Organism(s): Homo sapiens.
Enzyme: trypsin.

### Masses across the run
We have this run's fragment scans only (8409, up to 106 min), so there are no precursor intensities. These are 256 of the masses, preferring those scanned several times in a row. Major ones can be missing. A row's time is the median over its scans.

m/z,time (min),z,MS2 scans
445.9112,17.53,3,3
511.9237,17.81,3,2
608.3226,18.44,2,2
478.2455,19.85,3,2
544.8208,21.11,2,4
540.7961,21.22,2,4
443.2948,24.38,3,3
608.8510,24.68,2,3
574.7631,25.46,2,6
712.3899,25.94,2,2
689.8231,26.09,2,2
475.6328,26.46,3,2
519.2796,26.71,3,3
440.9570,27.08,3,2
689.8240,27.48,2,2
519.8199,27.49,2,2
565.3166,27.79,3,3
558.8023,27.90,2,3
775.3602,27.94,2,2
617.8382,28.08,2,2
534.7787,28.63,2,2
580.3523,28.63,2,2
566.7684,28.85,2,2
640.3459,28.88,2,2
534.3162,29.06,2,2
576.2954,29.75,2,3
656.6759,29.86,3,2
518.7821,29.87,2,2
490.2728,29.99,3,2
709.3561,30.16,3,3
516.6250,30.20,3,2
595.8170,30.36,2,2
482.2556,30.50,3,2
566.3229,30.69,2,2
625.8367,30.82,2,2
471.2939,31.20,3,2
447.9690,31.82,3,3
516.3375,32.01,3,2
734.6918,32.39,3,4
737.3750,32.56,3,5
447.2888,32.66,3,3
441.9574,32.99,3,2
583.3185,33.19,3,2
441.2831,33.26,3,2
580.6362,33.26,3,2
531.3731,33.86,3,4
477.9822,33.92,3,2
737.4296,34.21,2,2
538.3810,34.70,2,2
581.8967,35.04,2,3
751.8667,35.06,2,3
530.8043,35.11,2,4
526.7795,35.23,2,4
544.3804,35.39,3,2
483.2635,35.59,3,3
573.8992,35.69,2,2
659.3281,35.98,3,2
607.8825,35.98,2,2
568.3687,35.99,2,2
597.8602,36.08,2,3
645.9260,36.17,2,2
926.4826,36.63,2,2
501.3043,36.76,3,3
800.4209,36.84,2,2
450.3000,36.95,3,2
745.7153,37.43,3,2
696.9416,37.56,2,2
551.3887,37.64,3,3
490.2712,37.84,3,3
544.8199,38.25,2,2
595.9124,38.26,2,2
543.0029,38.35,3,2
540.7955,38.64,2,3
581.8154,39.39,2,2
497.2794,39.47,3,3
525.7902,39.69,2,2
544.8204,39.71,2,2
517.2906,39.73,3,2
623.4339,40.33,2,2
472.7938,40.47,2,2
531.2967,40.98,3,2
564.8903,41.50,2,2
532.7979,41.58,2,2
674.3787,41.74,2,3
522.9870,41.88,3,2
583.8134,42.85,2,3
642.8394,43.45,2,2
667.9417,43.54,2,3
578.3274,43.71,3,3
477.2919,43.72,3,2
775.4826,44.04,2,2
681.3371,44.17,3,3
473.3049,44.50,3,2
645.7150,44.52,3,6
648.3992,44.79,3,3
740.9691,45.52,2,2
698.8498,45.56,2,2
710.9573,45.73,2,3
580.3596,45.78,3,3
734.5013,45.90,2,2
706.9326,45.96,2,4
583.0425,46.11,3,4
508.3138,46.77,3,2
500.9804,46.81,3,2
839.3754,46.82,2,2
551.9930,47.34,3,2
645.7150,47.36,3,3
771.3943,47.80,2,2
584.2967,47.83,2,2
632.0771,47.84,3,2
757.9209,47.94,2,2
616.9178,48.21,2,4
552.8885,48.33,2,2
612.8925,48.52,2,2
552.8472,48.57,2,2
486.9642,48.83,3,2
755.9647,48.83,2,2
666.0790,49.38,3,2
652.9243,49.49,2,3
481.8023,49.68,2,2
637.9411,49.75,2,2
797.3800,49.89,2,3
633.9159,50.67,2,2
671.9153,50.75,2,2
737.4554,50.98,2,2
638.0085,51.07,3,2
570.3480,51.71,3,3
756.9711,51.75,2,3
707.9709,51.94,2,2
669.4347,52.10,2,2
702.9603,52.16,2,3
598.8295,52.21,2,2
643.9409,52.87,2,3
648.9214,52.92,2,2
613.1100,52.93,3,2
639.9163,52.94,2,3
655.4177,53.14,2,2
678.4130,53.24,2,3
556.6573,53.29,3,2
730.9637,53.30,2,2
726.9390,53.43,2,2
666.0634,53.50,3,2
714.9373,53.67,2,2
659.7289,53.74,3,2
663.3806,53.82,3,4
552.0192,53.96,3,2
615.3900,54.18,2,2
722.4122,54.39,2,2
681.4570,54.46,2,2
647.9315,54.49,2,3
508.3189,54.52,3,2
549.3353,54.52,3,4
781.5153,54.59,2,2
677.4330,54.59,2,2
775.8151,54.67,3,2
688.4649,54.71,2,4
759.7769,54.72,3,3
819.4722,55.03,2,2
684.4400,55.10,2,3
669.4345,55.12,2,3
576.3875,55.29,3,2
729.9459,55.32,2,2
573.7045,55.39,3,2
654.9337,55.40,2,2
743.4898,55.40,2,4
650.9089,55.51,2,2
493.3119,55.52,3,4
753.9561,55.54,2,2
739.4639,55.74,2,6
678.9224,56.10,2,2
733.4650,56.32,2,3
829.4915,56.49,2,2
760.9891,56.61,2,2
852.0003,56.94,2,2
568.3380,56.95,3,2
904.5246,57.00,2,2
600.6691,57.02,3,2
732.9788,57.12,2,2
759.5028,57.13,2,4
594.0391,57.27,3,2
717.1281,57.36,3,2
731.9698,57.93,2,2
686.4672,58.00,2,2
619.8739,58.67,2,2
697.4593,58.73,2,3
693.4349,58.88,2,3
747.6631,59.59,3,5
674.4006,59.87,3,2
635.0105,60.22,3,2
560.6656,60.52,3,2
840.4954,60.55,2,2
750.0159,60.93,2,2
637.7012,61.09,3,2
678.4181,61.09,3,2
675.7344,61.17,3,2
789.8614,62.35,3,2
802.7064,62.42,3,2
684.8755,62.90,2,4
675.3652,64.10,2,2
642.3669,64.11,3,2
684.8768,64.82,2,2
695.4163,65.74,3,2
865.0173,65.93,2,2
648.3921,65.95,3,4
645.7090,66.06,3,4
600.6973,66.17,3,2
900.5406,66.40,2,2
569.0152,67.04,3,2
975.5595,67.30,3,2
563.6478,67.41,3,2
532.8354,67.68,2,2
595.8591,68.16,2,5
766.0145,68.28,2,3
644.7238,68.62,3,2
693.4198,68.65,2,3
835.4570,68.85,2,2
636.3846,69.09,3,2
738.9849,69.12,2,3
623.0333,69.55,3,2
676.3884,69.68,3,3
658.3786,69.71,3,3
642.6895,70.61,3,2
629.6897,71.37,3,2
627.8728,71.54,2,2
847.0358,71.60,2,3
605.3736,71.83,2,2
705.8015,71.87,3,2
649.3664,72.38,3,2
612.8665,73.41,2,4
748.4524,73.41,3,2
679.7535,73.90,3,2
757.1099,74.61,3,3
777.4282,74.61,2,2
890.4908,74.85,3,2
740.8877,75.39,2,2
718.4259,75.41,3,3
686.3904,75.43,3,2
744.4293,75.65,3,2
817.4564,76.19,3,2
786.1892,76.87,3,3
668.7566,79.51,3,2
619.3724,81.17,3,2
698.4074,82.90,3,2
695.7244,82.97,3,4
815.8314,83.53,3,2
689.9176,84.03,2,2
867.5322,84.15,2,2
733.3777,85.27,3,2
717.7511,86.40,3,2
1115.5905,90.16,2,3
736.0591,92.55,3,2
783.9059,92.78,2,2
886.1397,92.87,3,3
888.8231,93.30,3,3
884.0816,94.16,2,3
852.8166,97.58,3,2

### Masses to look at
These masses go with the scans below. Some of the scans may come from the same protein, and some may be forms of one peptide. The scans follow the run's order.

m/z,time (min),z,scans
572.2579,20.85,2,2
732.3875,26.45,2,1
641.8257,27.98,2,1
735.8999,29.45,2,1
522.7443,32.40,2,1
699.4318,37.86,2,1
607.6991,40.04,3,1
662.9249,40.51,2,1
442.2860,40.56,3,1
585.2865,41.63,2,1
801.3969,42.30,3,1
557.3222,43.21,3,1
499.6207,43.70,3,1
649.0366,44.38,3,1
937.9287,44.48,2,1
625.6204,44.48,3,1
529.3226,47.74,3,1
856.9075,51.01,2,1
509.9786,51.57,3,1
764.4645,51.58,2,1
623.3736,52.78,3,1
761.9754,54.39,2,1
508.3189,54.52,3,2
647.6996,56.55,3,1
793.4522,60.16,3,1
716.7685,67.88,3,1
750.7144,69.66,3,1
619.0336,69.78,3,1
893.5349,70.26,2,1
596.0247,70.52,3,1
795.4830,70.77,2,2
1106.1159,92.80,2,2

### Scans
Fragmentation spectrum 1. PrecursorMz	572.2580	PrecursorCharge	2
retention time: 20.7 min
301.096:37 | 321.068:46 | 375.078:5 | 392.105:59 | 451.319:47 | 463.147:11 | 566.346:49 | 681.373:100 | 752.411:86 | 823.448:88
Interpreted peaks:
- y1 +K[+304.2071], 451.319
- y2 +D, 566.346
- y3 +D, 681.373
- y4 +A, 752.411
- y5 +A, 823.448
- b2 +C[+57.0215]C[+57.0215], 321.068
- b3 +A, 392.105
- b4 +A, 463.147
Proposed peptide: C[+57.0215]C[+57.0215]AADDK[+304.2071]
Estimated confidence: 99%

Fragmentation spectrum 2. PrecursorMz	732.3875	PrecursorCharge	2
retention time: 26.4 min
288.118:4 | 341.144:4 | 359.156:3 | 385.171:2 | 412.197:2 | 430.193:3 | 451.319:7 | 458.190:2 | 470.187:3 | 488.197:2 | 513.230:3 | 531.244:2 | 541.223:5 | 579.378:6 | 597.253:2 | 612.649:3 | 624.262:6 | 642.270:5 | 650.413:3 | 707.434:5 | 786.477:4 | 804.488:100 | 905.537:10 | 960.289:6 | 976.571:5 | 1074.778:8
Interpreted peaks:
- y1 +K[+304.2071], 451.319
- y2 +Q, 579.378
- y3 +A, 650.413
- y4 +G, 707.434
- y5 +P, 804.488
- y6 +T, 905.537
- y7 +A, 976.571
- b3 +TEG, 288.118
- b4 +A, 359.156
- b5 +E, 488.197
- b4-H2O, 341.144
- b5-H2O, 470.187
- b6-H2O, 541.223
- b7-H2O, 642.270
Proposed peptide: TEGAEATPGAQK[+304.2071]
Estimated confidence: 99%

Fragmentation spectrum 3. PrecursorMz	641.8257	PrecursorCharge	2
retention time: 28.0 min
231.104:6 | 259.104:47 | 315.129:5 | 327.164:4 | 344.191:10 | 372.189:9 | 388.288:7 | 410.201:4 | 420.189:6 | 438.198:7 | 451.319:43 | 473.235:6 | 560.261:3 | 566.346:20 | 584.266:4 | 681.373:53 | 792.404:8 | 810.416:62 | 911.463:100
Interpreted peaks:
- y1 +K[+304.2071], 451.319
- y2 +D, 566.346
- y3 +D, 681.373
- y4 +E, 810.416
- y5 +T, 911.463
- b3 +SGN, 259.104
- b4 +L, 372.189
- b5 +T, 473.235
- y4-H2O, 792.404
- b6-H2O, 584.266
- a4, 344.191
Proposed peptide: SGNLTEDDK[+304.2071]
Estimated confidence: 99%

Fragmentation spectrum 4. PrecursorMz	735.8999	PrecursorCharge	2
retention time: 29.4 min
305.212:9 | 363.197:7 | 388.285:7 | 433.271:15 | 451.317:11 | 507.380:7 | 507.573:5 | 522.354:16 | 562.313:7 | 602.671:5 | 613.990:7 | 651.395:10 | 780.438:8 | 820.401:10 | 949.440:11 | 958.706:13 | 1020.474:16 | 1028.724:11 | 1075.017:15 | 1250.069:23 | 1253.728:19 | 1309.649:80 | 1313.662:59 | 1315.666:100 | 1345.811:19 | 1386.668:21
Interpreted peaks:
- y1 +K[+304.2071], 451.317
- y2 +A, 522.354
- y3 +E, 651.395
- y4 +E, 780.438
- b1 +[+304.2071]-Q, 433.271
- b2 +E, 562.313
- b4 +EE, 820.401
- b5 +E, 949.440
- b6 +A, 1020.474
- cleaved tag, 305.212
Proposed peptide: [+304.2071]-QEEEEAK[+304.2071]
Estimated confidence: 99%

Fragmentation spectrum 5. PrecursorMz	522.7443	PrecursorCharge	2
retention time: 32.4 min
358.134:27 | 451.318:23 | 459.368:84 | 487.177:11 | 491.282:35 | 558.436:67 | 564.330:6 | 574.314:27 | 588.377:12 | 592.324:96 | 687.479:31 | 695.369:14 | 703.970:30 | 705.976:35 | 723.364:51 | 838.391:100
Interpreted peaks:
- b2 +[+304.2071]-GE, 491.282
- b3 +T, 592.324
- b4 +M, 723.364
- b5 +D, 838.391
- b3-H2O, 574.314
- a3, 564.330
- a4, 695.369
Proposed peptide: [+304.2071]-GETMDTS
Estimated confidence: 95%

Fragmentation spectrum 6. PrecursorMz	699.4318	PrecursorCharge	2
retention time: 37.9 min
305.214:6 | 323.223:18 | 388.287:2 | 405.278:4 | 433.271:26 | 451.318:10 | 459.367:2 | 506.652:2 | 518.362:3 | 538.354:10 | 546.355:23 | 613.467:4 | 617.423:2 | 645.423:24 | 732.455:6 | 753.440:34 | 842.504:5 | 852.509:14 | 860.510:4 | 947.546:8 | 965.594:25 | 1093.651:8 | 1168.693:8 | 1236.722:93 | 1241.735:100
Interpreted peaks:
- y1 +K[+304.2071], 451.318
- y2 +S, 538.354
- y4 +SQ, 753.440
- y5 +V, 852.509
- y6 +L, 965.594
- b1 +[+304.2071]-Q, 433.271
- b2 +L, 546.355
- b3 +V, 645.423
- b4 +S, 732.455
- b5 +Q, 860.510
- b6 +S, 947.546
- b5-H2O, 842.504
- a1, 405.278
- a2, 518.362
- a3, 617.423
- cleaved tag, 305.214
Proposed peptide: [+304.2071]-QLVSQSK[+304.2071]
Estimated confidence: 99%

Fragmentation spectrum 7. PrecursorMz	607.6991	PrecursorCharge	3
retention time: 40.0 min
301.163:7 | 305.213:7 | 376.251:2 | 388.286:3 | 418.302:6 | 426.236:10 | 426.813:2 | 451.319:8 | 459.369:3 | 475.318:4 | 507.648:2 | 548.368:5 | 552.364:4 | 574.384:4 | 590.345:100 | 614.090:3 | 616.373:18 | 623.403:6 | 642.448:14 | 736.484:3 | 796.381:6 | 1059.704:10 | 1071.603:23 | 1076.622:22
Interpreted peaks:
- y1 +K[+304.2071], 451.319
- y2 +T, 552.364
- y3 +A, 623.403
- y4 +I, 736.484
- y8²⁺, 616.373
- b2 +[+304.2071]-LG, 475.318
- b3 +D, 590.345
- cleaved tag, 305.213
Proposed peptide: [+304.2071]-LGDPQNRIATK[+304.2071]
Estimated confidence: 99%

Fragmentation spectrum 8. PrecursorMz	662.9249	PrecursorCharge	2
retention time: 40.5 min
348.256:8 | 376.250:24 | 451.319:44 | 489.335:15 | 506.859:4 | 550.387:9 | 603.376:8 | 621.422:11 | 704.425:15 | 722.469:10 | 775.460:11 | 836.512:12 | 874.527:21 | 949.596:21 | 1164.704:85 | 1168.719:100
Interpreted peaks:
- y1 +K[+304.2071], 451.319
- y2 +V, 550.387
- y3 +A, 621.422
- y4 +T, 722.469
- y5 +N, 836.512
- y6 +I, 949.596
- b1 +[+304.2071]-A, 376.250
- b2 +I, 489.335
- b3 +N, 603.376
- b4 +T, 704.425
- b5 +A, 775.460
- b6 +V, 874.527
- a1, 348.256
Proposed peptide: [+304.2071]-AINTAVK[+304.2071]
Estimated confidence: 99%

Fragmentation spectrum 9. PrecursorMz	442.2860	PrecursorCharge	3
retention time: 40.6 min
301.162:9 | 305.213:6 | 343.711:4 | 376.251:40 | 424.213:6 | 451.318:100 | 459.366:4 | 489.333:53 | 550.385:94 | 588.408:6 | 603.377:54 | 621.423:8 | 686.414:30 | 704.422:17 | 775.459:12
The same neutral mass as scan 8, at another charge and at about the same time. Recurring here: scan 8's b1, b2, b3, b4, b5, y1, y2 and y3.
Interpreted peaks:
- y1 +K[+304.2071], 451.318
- y2 +V, 550.385
- y3 +A, 621.423
- b1 +[+304.2071]-A, 376.251
- b2 +I, 489.333
- b3 +N, 603.377
- b4 +T, 704.422
- b5 +A, 775.459
- b4-H2O, 686.414
- cleaved tag, 305.213
Proposed peptide: [+304.2071]-AINTAVK[+304.2071]
Estimated confidence: 99%

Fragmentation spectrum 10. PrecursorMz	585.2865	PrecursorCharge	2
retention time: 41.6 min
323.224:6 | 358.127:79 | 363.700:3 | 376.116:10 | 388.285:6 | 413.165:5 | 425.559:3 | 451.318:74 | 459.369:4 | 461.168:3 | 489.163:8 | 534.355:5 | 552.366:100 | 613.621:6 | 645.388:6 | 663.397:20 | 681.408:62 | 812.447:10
Interpreted peaks:
- y1 +K[+304.2071], 451.318
- y2 +T, 552.366
- y3 +E, 681.408
- y4 +M, 812.447
- b3 +[+42.0106]-AED, 358.127
- b4 +M, 489.163
- y2-H2O, 534.355
- y3-H2O, 663.397
- a4, 461.168
- int. EDM, 376.116
Proposed peptide: [+42.0106]-AEDMETK[+304.2071]
Estimated confidence: 99%

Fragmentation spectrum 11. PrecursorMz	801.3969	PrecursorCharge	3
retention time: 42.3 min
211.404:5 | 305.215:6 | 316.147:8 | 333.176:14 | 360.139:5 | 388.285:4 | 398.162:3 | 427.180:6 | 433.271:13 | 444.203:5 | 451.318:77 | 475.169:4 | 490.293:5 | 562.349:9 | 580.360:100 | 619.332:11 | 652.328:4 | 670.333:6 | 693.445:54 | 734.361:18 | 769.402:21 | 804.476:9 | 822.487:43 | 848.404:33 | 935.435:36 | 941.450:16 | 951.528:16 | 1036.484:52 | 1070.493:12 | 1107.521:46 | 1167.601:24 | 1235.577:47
Interpreted peaks:
- y1 +K[+304.2071], 451.318
- y2 +E, 580.360
- y3 +L, 693.445
- y4 +E, 822.487
- y5 +E, 951.528
- y7 +DT, 1167.601
- b1 +[+304.2071]-Q, 433.271
- b2 +G, 490.293
- b3 +E, 619.332
- b4 +D, 734.361
- b5 +N, 848.404
- b6 +S, 935.435
- b7 +T, 1036.484
- b8 +A, 1107.521
- b9 +Q, 1235.577
- y2-H2O, 562.349
- y4-H2O, 804.476
- int. TEE, 360.139
- cleaved tag, 305.215
Proposed peptide: [+304.2071]-QGEDNSTAQDTEELEK[+304.2071]
Estimated confidence: 99%

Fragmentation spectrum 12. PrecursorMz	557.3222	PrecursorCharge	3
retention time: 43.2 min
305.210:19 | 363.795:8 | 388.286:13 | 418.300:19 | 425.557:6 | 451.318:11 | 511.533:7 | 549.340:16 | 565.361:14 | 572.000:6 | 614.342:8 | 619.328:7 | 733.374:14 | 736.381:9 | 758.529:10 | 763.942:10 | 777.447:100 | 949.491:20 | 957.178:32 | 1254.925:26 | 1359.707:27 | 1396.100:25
Interpreted peaks:
- y1 +K[+304.2071], 451.318
- y2 +N, 565.361
- b1 +[+304.2071]-L, 418.300
- b2 +M, 549.340
- b4 +LD, 777.447
- b6 +GD, 949.491
Proposed peptide: [+304.2071]-LMLDGDRNK[+304.2071]
Estimated confidence: 99%

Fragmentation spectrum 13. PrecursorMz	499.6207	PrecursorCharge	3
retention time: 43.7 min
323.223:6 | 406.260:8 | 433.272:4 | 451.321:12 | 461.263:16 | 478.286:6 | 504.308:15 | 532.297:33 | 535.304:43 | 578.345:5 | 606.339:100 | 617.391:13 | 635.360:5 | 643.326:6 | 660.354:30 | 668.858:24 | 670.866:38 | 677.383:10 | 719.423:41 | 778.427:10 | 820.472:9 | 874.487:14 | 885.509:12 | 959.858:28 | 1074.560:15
Interpreted peaks:
- y3 +FRR, 478.286
- y5 +QA, 677.383
- y6 +T, 778.427
- b1 +[+304.2071]-T, 406.260
- b2 +E, 535.304
- b3 +A, 606.339
- b4 +L, 719.423
- b5 +T, 820.472
- y3-NH3, 461.263
- y4-NH3, 532.297
- y5-NH3, 660.354
- y7-NH3, 874.487
- y9-NH3, 1074.560
- a3, 578.345
Proposed peptide: [+304.2071]-TEALTQAFRR
Estimated confidence: 99%

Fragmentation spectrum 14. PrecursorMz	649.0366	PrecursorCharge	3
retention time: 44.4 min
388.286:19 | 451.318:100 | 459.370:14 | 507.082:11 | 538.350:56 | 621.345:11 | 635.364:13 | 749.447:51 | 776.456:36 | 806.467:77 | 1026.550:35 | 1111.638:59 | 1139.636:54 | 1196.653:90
Interpreted peaks:
- y1 +K[+304.2071], 451.318
- y2 +S, 538.350
- y4 +PN, 749.447
- y5 +G, 806.467
- b4, 776.456
- b6 +YS, 1026.550
- b7 +I, 1139.636
- b8 +G, 1196.653
- y3-NH3, 635.364
- a7, 1111.638
Proposed peptide: [+304.2071]-RLSDYSIGPNSK[+304.2071]
Estimated confidence: 99%

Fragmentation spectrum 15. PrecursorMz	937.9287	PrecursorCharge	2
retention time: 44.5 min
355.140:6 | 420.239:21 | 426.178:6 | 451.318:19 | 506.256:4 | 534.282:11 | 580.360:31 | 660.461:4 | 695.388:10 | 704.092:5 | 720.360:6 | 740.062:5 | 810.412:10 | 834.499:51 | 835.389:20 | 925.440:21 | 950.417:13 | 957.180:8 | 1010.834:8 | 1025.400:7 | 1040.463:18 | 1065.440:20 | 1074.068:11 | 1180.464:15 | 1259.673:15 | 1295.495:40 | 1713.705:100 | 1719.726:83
Interpreted peaks:
- y1 +K[+304.2071], 451.318
- y2 +E, 580.360
- y3 +D, 695.388
- y4 +D, 810.412
- y5 +D, 925.440
- y6 +D, 1040.463
- b1 +[+304.2071]-D, 420.239
- b2 +N, 534.282
- b3 +W, 720.360
- b4 +D, 835.389
- b5 +D, 950.417
- b6 +D, 1065.440
- b7 +D, 1180.464
- b8 +D, 1295.495
Proposed peptide: [+304.2071]-DNWDDDDDEK[+304.2071]
Estimated confidence: 99%

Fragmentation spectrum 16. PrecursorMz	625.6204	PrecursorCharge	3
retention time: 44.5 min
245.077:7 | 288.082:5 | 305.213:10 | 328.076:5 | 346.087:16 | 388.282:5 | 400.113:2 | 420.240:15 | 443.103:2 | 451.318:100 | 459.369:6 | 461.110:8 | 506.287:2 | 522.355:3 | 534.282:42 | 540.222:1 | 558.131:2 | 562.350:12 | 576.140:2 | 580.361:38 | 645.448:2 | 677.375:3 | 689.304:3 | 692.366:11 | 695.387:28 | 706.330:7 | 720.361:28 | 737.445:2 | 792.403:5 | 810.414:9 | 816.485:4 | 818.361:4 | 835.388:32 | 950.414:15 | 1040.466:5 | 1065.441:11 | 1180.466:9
The same neutral mass as scan 15, in a different charge state and at about the same time. Recurring here: scan 15's b5, b6, b7, y1, y2, y3, y4 and y6.
Interpreted peaks:
- y1 +K[+304.2071], 451.318
- y2 +E, 580.361
- y3 +D, 695.387
- y4 +D, 810.414
- y6 +DD, 1040.466
- b1 +[+304.2071]-D, 420.240
- b2 +N, 534.282
- b3 +W, 720.361
- b4 +D, 835.388
- b5 +D, 950.414
- b6 +D, 1065.441
- b7 +D, 1180.466
- y2-H2O, 562.350
- y3-H2O, 677.375
- y4-H2O, 792.403
- b4-NH3, 818.361
- a2, 506.287
- a3, 692.366
- int. DE, 245.077
- int. DDD, 346.087
- int. DDDD, 461.110
- cleaved tag, 305.213
Proposed peptide: [+304.2071]-DNWDDDDDEK[+304.2071]
Estimated confidence: 99%

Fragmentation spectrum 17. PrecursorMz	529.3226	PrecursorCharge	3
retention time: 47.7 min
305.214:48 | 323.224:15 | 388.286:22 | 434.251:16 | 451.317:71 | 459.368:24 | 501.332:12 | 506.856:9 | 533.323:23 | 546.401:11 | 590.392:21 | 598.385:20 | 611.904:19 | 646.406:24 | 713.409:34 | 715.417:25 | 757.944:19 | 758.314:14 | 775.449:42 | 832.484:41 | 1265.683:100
Interpreted peaks:
- y1 +K[+304.2071], 451.317
- b1 +[+304.2071]-E, 434.251
- b2 +V, 533.323
- b3 +L, 646.406
- b4 +E, 775.449
- y2-NH3, 590.392
- cleaved tag, 305.214
Proposed peptide: [+304.2071]-EVLEGFRK[+304.2071]
Estimated confidence: 99%

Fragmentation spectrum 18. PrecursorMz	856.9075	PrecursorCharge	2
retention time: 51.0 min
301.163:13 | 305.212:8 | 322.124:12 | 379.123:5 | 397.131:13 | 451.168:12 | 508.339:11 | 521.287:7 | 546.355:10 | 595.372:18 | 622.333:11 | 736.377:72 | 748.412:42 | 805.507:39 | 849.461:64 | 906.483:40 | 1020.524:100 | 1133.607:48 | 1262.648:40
Interpreted peaks:
- y3 +SSE, 322.124
- y4 +E, 451.168
- b2 +[+304.2071]-ES, 521.287
- b3 +T, 622.333
- b4 +N, 736.377
- b5 +L, 849.461
- b6 +G, 906.483
- b7 +N, 1020.524
- b8 +L, 1133.607
- b9 +E, 1262.648
- cleaved tag, 305.212
Proposed peptide: [+304.2071]-ESTNLGNLEESSE
Estimated confidence: 99%

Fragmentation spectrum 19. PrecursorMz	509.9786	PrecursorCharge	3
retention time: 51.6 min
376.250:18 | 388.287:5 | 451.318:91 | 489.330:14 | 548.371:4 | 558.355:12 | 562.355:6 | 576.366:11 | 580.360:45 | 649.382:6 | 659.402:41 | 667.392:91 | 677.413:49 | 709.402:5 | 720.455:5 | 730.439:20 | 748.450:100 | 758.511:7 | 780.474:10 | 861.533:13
Interpreted peaks:
- y1 +K[+304.2071], 451.318
- y2 +E, 580.360
- y3 +S, 667.392
- y4 +L, 780.474
- b1 +[+304.2071]-A, 376.250
- b2 +L, 489.330
- b3 +S, 576.366
- b4 +T, 677.413
- b5 +A, 748.450
- b6 +L, 861.533
- y2-H2O, 562.355
- y3-H2O, 649.382
- b3-H2O, 558.355
- b4-H2O, 659.402
- b5-H2O, 730.439
- a3, 548.371
- a5, 720.455
Proposed peptide: [+304.2071]-ALSTALSEK[+304.2071]
Estimated confidence: 99%

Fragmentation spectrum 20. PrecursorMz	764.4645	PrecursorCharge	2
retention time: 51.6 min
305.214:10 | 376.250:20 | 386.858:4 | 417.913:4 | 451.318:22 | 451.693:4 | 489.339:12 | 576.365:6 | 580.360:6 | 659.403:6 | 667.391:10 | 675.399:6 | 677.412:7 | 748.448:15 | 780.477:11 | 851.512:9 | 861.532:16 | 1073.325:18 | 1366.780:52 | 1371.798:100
Same neutral mass as scan 19, at another charge and at about the same time. Recurring here: scan 19's b3, b4, b5, b6, y1, y2, y3 and y4.
Interpreted peaks:
- y1 +K[+304.2071], 451.318
- y2 +E, 580.360
- y3 +S, 667.391
- y4 +L, 780.477
- y5 +A, 851.512
- b1 +[+304.2071]-A, 376.250
- b2 +L, 489.339
- b3 +S, 576.365
- b4 +T, 677.412
- b5 +A, 748.448
- b6 +L, 861.532
- b4-H2O, 659.403
- cleaved tag, 305.214
Proposed peptide: [+304.2071]-ALSTALSEK[+304.2071]
Estimated confidence: 99%

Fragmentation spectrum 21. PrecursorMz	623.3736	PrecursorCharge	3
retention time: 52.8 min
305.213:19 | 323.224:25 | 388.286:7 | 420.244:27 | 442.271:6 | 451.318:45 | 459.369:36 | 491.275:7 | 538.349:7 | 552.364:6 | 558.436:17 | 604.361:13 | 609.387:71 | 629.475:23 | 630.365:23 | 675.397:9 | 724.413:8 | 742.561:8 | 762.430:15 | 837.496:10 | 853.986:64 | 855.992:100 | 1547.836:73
Interpreted peaks:
- y1 +K[+304.2071], 451.318
- y2 +T, 552.364
- y3 +G, 609.387
- y4 +D, 724.413
- y5 +L, 837.496
- b1 +[+304.2071]-D, 420.244
- b2 +A, 491.275
- b3 +I, 604.361
- b4 +A, 675.397
- b5 +S, 762.430
- b9²⁺, 630.365
- cleaved tag, 305.213
Proposed peptide: [+304.2071]-DAIASLRLDGTK[+304.2071]
Estimated confidence: 99%

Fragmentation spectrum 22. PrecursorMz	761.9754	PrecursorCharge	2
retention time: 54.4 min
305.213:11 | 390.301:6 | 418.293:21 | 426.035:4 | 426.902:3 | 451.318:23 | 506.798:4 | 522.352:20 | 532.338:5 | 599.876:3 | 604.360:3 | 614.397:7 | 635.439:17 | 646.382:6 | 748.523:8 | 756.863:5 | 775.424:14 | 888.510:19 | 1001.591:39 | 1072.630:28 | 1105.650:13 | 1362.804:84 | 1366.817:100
Interpreted peaks:
- y1 +K[+304.2071], 451.318
- y2 +A, 522.352
- y3 +L, 635.439
- y4 +L, 748.523
- y7 +NNE, 1105.650
- b1 +[+304.2071]-L, 418.293
- b2 +N, 532.338
- b3 +N, 646.382
- b4 +E, 775.424
- b5 +L, 888.510
- b6 +L, 1001.591
- b7 +A, 1072.630
- a1, 390.301
- cleaved tag, 305.213
Proposed peptide: [+304.2071]-LNNELLAK[+304.2071]
Estimated confidence: 99%

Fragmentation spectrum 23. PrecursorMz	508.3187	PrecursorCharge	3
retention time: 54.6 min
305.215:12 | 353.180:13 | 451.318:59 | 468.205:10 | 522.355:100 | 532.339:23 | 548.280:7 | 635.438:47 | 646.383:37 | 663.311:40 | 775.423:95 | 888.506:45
The same neutral mass as scan 22, in a different charge state and at about the same time. Recurring here: scan 22's b2, b3, b4, b5, y1, y2 and y3.
Interpreted peaks:
- y1 +K[+304.2071], 451.318
- y2 +A, 522.355
- y3 +L, 635.438
- b2 +[+304.2071]-LN, 532.339
- b3 +N, 646.383
- b4 +E, 775.423
- b5 +L, 888.506
- cleaved tag, 305.215
Proposed peptide: [+304.2071]-LNNELLAK[+304.2071]
Estimated confidence: 99%

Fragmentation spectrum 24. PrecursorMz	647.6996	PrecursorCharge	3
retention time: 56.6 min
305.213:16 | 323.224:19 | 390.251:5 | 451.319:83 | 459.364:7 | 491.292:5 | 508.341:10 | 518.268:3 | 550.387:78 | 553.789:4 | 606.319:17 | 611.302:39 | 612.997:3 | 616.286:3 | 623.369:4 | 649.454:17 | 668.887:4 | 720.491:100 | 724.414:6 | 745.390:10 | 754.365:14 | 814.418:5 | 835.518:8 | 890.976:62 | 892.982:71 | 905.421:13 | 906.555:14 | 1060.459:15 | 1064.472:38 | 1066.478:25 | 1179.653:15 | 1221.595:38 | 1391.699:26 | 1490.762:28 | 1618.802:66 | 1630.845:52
Interpreted peaks:
- y1 +K[+304.2071], 451.319
- y2 +V, 550.387
- y3 +V, 649.454
- y4 +A, 720.491
- y5 +D, 835.518
- y6 +A, 906.555
- b1 +[+304.2071]-W, 491.292
- b2 +D, 606.319
- b5²⁺ +RC[+57.0215]L, 518.268
- b6²⁺ +A, 553.789
- b7 +D, 1221.595
- b7²⁺, 611.302
- b9 +AV, 1391.699
- b10 +V, 1490.762
- b3-NH3, 745.390
- b4-NH3, 905.421
- cleaved tag, 305.213
Proposed peptide: [+304.2071]-WDRC[+57.0215]LADAVVK[+304.2071]
Estimated confidence: 99%

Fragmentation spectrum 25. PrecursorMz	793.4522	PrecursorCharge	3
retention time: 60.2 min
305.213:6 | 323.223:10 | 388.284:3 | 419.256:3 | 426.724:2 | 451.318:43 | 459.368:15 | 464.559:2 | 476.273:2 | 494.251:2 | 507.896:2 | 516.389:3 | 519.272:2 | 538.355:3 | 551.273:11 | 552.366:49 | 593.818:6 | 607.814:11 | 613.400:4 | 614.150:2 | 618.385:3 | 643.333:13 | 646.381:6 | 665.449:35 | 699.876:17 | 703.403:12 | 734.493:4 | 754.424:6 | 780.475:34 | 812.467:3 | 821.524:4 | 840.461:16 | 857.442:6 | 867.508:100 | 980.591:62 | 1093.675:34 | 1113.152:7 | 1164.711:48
Interpreted peaks:
- y1 +K[+304.2071], 451.318
- y2 +T, 552.366
- y3 +L, 665.449
- y4 +D, 780.475
- y5 +S, 867.508
- y6 +L, 980.591
- y7 +L, 1093.675
- y8 +A, 1164.711
- b1 +[+304.2071]-N, 419.256
- b2 +G, 476.273
- b4 +GL, 646.381
- b5 +G, 703.403
- b6 +H, 840.461
- b7²⁺ +M[+15.9949], 494.251
- b8²⁺ +N, 551.273
- b9²⁺ +I, 607.814
- b10²⁺ +A, 643.333
- b11²⁺ +L, 699.876
- b14²⁺ +LSD, 857.442
- a4, 618.385
- a6, 812.467
- cleaved tag, 305.213
Proposed peptide: [+304.2071]-NGGLGHM[+15.9949]NIALLSDLTK[+304.2071]
Estimated confidence: 99%

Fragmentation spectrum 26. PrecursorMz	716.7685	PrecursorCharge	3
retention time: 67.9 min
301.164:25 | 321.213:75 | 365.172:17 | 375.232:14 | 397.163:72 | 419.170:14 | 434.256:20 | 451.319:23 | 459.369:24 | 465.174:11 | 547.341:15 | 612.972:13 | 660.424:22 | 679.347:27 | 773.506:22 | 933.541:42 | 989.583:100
Interpreted peaks:
- y1 +K[+304.2071], 451.319
- y5, 933.541
- b1 +[+304.2071]-E, 434.256
- b2 +L, 547.341
- b3 +L, 660.424
- b4 +I, 773.506
- b6 +TD, 989.583
Proposed peptide: [+304.2071]-ELLITDLLPDNRK[+304.2071]
Estimated confidence: 99%

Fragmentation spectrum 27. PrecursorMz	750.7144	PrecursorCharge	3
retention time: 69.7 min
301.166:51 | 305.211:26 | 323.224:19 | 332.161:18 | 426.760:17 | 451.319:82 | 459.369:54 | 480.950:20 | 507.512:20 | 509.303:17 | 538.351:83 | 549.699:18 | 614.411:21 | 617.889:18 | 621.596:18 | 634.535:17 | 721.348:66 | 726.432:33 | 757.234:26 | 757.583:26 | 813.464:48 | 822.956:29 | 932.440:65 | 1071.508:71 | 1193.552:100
Interpreted peaks:
- y1 +K[+304.2071], 451.319
- y2 +S, 538.351
- y4 +ST, 726.432
- y5 +S, 813.464
- b3 +[+304.2071]-WDD, 721.348
- b5 +PN, 932.440
- b7 +FN, 1193.552
- int. PFS, 332.161
- cleaved tag, 305.211
Proposed peptide: [+304.2071]-WDDPNFNPFSSTSK[+304.2071]
Estimated confidence: 99%

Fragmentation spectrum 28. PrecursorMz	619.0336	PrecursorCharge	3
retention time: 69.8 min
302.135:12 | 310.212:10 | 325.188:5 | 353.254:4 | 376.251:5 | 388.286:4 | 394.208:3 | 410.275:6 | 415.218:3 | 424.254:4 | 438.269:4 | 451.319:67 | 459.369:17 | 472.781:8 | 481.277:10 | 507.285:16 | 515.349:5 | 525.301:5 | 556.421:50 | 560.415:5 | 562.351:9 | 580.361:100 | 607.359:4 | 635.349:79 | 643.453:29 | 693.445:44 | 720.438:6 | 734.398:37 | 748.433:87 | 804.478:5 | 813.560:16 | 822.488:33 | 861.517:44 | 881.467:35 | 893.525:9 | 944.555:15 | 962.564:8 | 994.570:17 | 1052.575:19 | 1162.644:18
Interpreted peaks:
- y1 +K[+304.2071], 451.319
- y2 +E, 580.361
- y3 +I, 693.445
- y4 +E, 822.488
- y5 +A, 893.525
- y6 +T, 994.570
- b1 +[+304.2071]-A, 376.251
- b3 +MQ, 635.349
- b4 +L, 748.433
- b5 +L, 861.517
- b6 +T, 962.564
- b8 +AE, 1162.644
- y2-H2O, 562.351
- y4-H2O, 804.478
- b6-H2O, 944.555
- a3, 607.359
- a4, 720.438
- int. TAE, 302.135
- int. LTAE, 415.218
Proposed peptide: [+304.2071]-AMQLLTAEIEK[+304.2071]
Estimated confidence: 99%

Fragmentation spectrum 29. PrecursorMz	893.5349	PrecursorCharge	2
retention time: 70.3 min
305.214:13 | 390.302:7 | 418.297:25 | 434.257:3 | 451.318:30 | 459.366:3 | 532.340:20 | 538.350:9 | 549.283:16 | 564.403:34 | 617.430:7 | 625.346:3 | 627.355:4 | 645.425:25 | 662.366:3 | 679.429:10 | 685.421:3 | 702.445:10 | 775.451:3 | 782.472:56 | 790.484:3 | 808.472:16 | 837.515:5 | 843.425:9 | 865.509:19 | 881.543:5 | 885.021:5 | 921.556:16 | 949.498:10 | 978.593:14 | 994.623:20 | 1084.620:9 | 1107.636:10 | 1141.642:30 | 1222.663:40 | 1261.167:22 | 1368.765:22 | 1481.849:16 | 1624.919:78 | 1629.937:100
Interpreted peaks:
- y1 +K[+304.2071], 451.318
- y2 +L, 564.403
- y3 +D, 679.429
- y4 +E, 808.472
- y5 +I, 921.556
- y6 +Y, 1084.620
- y7 +G, 1141.642
- y9 +NI, 1368.765
- b1 +[+304.2071]-L, 418.297
- b2 +N, 532.340
- b3 +I, 645.425
- b4 +G, 702.445
- b5 +Y, 865.509
- b6 +I, 978.593
- b7 +E, 1107.636
- b8 +D, 1222.663
- b4-NH3, 685.421
- a1, 390.302
- a3, 617.430
- a5, 837.515
- parent-NH3²⁺, 885.021
- cleaved tag, 305.214
Proposed peptide: [+304.2071]-LNIGYIEDLK[+304.2071]
Estimated confidence: 99%

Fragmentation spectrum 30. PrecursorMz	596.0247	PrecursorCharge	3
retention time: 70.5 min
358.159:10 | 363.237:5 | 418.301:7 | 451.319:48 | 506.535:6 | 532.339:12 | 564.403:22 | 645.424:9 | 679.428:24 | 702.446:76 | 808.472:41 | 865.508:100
Same neutral mass as scan 29, in a different charge state and at about the same time. The peaks in common include that scan's b2, b3, b4, b5, y1, y2, y3 and y4.
Interpreted peaks:
- y1 +K[+304.2071], 451.319
- y2 +L, 564.403
- y3 +D, 679.428
- y4 +E, 808.472
- b1 +[+304.2071]-L, 418.301
- b2 +N, 532.339
- b3 +I, 645.424
- b4 +G, 702.446
- b5 +Y, 865.508
- int. IED, 358.159
Proposed peptide: [+304.2071]-LNIGYIEDLK[+304.2071]
Estimated confidence: 99%

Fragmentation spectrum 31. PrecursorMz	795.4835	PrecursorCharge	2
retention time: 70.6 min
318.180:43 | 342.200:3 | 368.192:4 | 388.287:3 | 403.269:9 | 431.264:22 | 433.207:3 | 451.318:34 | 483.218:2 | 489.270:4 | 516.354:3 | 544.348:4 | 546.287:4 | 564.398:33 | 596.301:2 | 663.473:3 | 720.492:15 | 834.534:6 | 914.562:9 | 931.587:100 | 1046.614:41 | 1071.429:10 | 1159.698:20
Interpreted peaks:
- y1 +K[+304.2071], 451.318
- y2 +I, 564.398
- y3 +V, 663.473
- y4 +G, 720.492
- y5 +N, 834.534
- y6 +P, 931.587
- y7 +D, 1046.614
- y8 +I, 1159.698
- b3 +GLF, 318.180
- b4 +I, 431.264
- b5 +I, 544.348
- y6-NH3, 914.562
- a4, 403.269
- a5, 516.354
- int. IID, 342.200
- int. PNGV, 368.192
- int. FIID, 489.270
Proposed peptide: GLFIIDPNGVIK[+304.2071]
Estimated confidence: 99%

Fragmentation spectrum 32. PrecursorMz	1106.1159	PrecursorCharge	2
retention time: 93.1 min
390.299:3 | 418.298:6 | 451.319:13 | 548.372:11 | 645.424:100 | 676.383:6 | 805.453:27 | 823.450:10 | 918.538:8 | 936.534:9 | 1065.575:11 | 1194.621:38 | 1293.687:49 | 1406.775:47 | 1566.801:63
Interpreted peaks:
- y1 +K[+304.2071], 451.319
- y2 +P, 548.372
- y3 +P, 645.424
- y4 +C[+57.0215], 805.453
- y5 +L, 918.538
- b1 +[+304.2071]-I, 418.298
- b3 +EE, 676.383
- b4 +F, 823.450
- b5 +L, 936.534
- b6 +E, 1065.575
- b7 +E, 1194.621
- b8 +V, 1293.687
- b9 +L, 1406.775
- b10 +C[+57.0215], 1566.801
- a1, 390.299
Proposed peptide: [+304.2071]-IEEFLEEVLC[+57.0215]PPK[+304.2071]
Estimated confidence: 99%

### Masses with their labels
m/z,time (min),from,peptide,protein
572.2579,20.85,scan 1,C[+57.0215]C[+57.0215]AADDK[+304.2071],"ALB of Bos taurus, a contaminant"
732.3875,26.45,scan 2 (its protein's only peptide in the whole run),TEGAEATPGAQK[+304.2071],IFI16 (rests on one peptide)
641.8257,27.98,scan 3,SGNLTEDDK[+304.2071],PLS3
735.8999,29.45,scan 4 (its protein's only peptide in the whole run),[+304.2071]-QEEEEAK[+304.2071],HUWE1 (rests on one peptide)
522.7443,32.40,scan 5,[+304.2071]-GETMDTS,RUVBL2
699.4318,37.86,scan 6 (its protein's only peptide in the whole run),[+304.2071]-QLVSQSK[+304.2071],UFL1 (rests on one peptide)
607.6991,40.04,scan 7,[+304.2071]-LGDPQNRIATK[+304.2071],CEBPZ
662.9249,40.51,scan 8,[+304.2071]-AINTAVK[+304.2071],DYNC1H1
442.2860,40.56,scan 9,[+304.2071]-AINTAVK[+304.2071],DYNC1H1
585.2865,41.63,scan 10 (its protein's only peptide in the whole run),[+42.0106]-AEDMETK[+304.2071],COX6B1 (rests on one peptide)
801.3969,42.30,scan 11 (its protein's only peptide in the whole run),[+304.2071]-QGEDNSTAQDTEELEK[+304.2071],MTDH (rests on one peptide)
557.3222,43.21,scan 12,[+304.2071]-LMLDGDRNK[+304.2071],PLS3
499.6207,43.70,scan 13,[+304.2071]-TEALTQAFRR,RUVBL2
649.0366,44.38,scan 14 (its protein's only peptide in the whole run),[+304.2071]-RLSDYSIGPNSK[+304.2071],UBL4A (rests on one peptide)
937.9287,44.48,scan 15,[+304.2071]-DNWDDDDDEK[+304.2071],EIF3J
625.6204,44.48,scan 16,[+304.2071]-DNWDDDDDEK[+304.2071],EIF3J
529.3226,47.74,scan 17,[+304.2071]-EVLEGFRK[+304.2071],TACC2
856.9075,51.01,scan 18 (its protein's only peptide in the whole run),[+304.2071]-ESTNLGNLEESSE,CHM (rests on one peptide)
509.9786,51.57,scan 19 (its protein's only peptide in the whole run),[+304.2071]-ALSTALSEK[+304.2071],LMNA (rests on one peptide)
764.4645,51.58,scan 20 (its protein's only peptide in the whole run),[+304.2071]-ALSTALSEK[+304.2071],LMNA (rests on one peptide)
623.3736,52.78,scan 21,[+304.2071]-DAIASLRLDGTK[+304.2071],MYO9B
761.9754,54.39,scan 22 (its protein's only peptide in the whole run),[+304.2071]-LNNELLAK[+304.2071],"SERPINA1 of Bos taurus, a contaminant (rests on one peptide)"
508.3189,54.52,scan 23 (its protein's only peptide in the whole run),[+304.2071]-LNNELLAK[+304.2071],"SERPINA1 of Bos taurus, a contaminant (rests on one peptide)"
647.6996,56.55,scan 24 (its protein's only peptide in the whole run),[+304.2071]-WDRC[+57.0215]LADAVVK[+304.2071],MICOS10 (rests on one peptide)
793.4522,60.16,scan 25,[+304.2071]-NGGLGHM[+15.9949]NIALLSDLTK[+304.2071],PRDX3
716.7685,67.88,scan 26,[+304.2071]-ELLITDLLPDNRK[+304.2071],CEBPZ
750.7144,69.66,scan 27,[+304.2071]-WDDPNFNPFSSTSK[+304.2071],TACC2
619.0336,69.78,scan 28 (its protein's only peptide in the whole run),[+304.2071]-AMQLLTAEIEK[+304.2071],KHDRBS1 (rests on one peptide)
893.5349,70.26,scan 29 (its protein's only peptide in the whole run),[+304.2071]-LNIGYIEDLK[+304.2071],SERPINB2 (rests on one peptide)
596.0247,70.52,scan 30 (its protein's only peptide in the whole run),[+304.2071]-LNIGYIEDLK[+304.2071],SERPINB2 (rests on one peptide)
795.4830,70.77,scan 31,GLFIIDPNGVIK[+304.2071],PRDX3
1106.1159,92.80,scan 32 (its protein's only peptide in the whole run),[+304.2071]-IEEFLEEVLC[+57.0215]PPK[+304.2071],CLIC4 (rests on one peptide)

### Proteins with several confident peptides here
- Scans 3 and 12: 2 peptides of Plastin-3 (PLS3, P13797). These scans cover residues 60-68 and 574-582 of its 630 residues.
- Scans 5 and 13: 2 peptides of RuvB-like 2 (RUVBL2, Q9Y230). These scans cover residues 116-125 and 457-463 of its 463 residues.
- Scans 7 and 26: 2 peptides of CCAAT/enhancer-binding protein zeta (CEBPZ, Q03701). These scans cover residues 291-303 and 391-401 of its 1054 residues.
- Scans 17 and 27: 2 peptides of Transforming acidic coiled-coil-containing protein 2 (TACC2, O95359). These scans cover residues 2342-2355 and 2844-2851 of its 2948 residues.
- Scans 25 and 31: 2 peptides of Thioredoxin-dependent peroxide reductase, mitochondrial (PRDX3, P30048). These scans cover residues 150-166 and 185-196 of its 256 residues.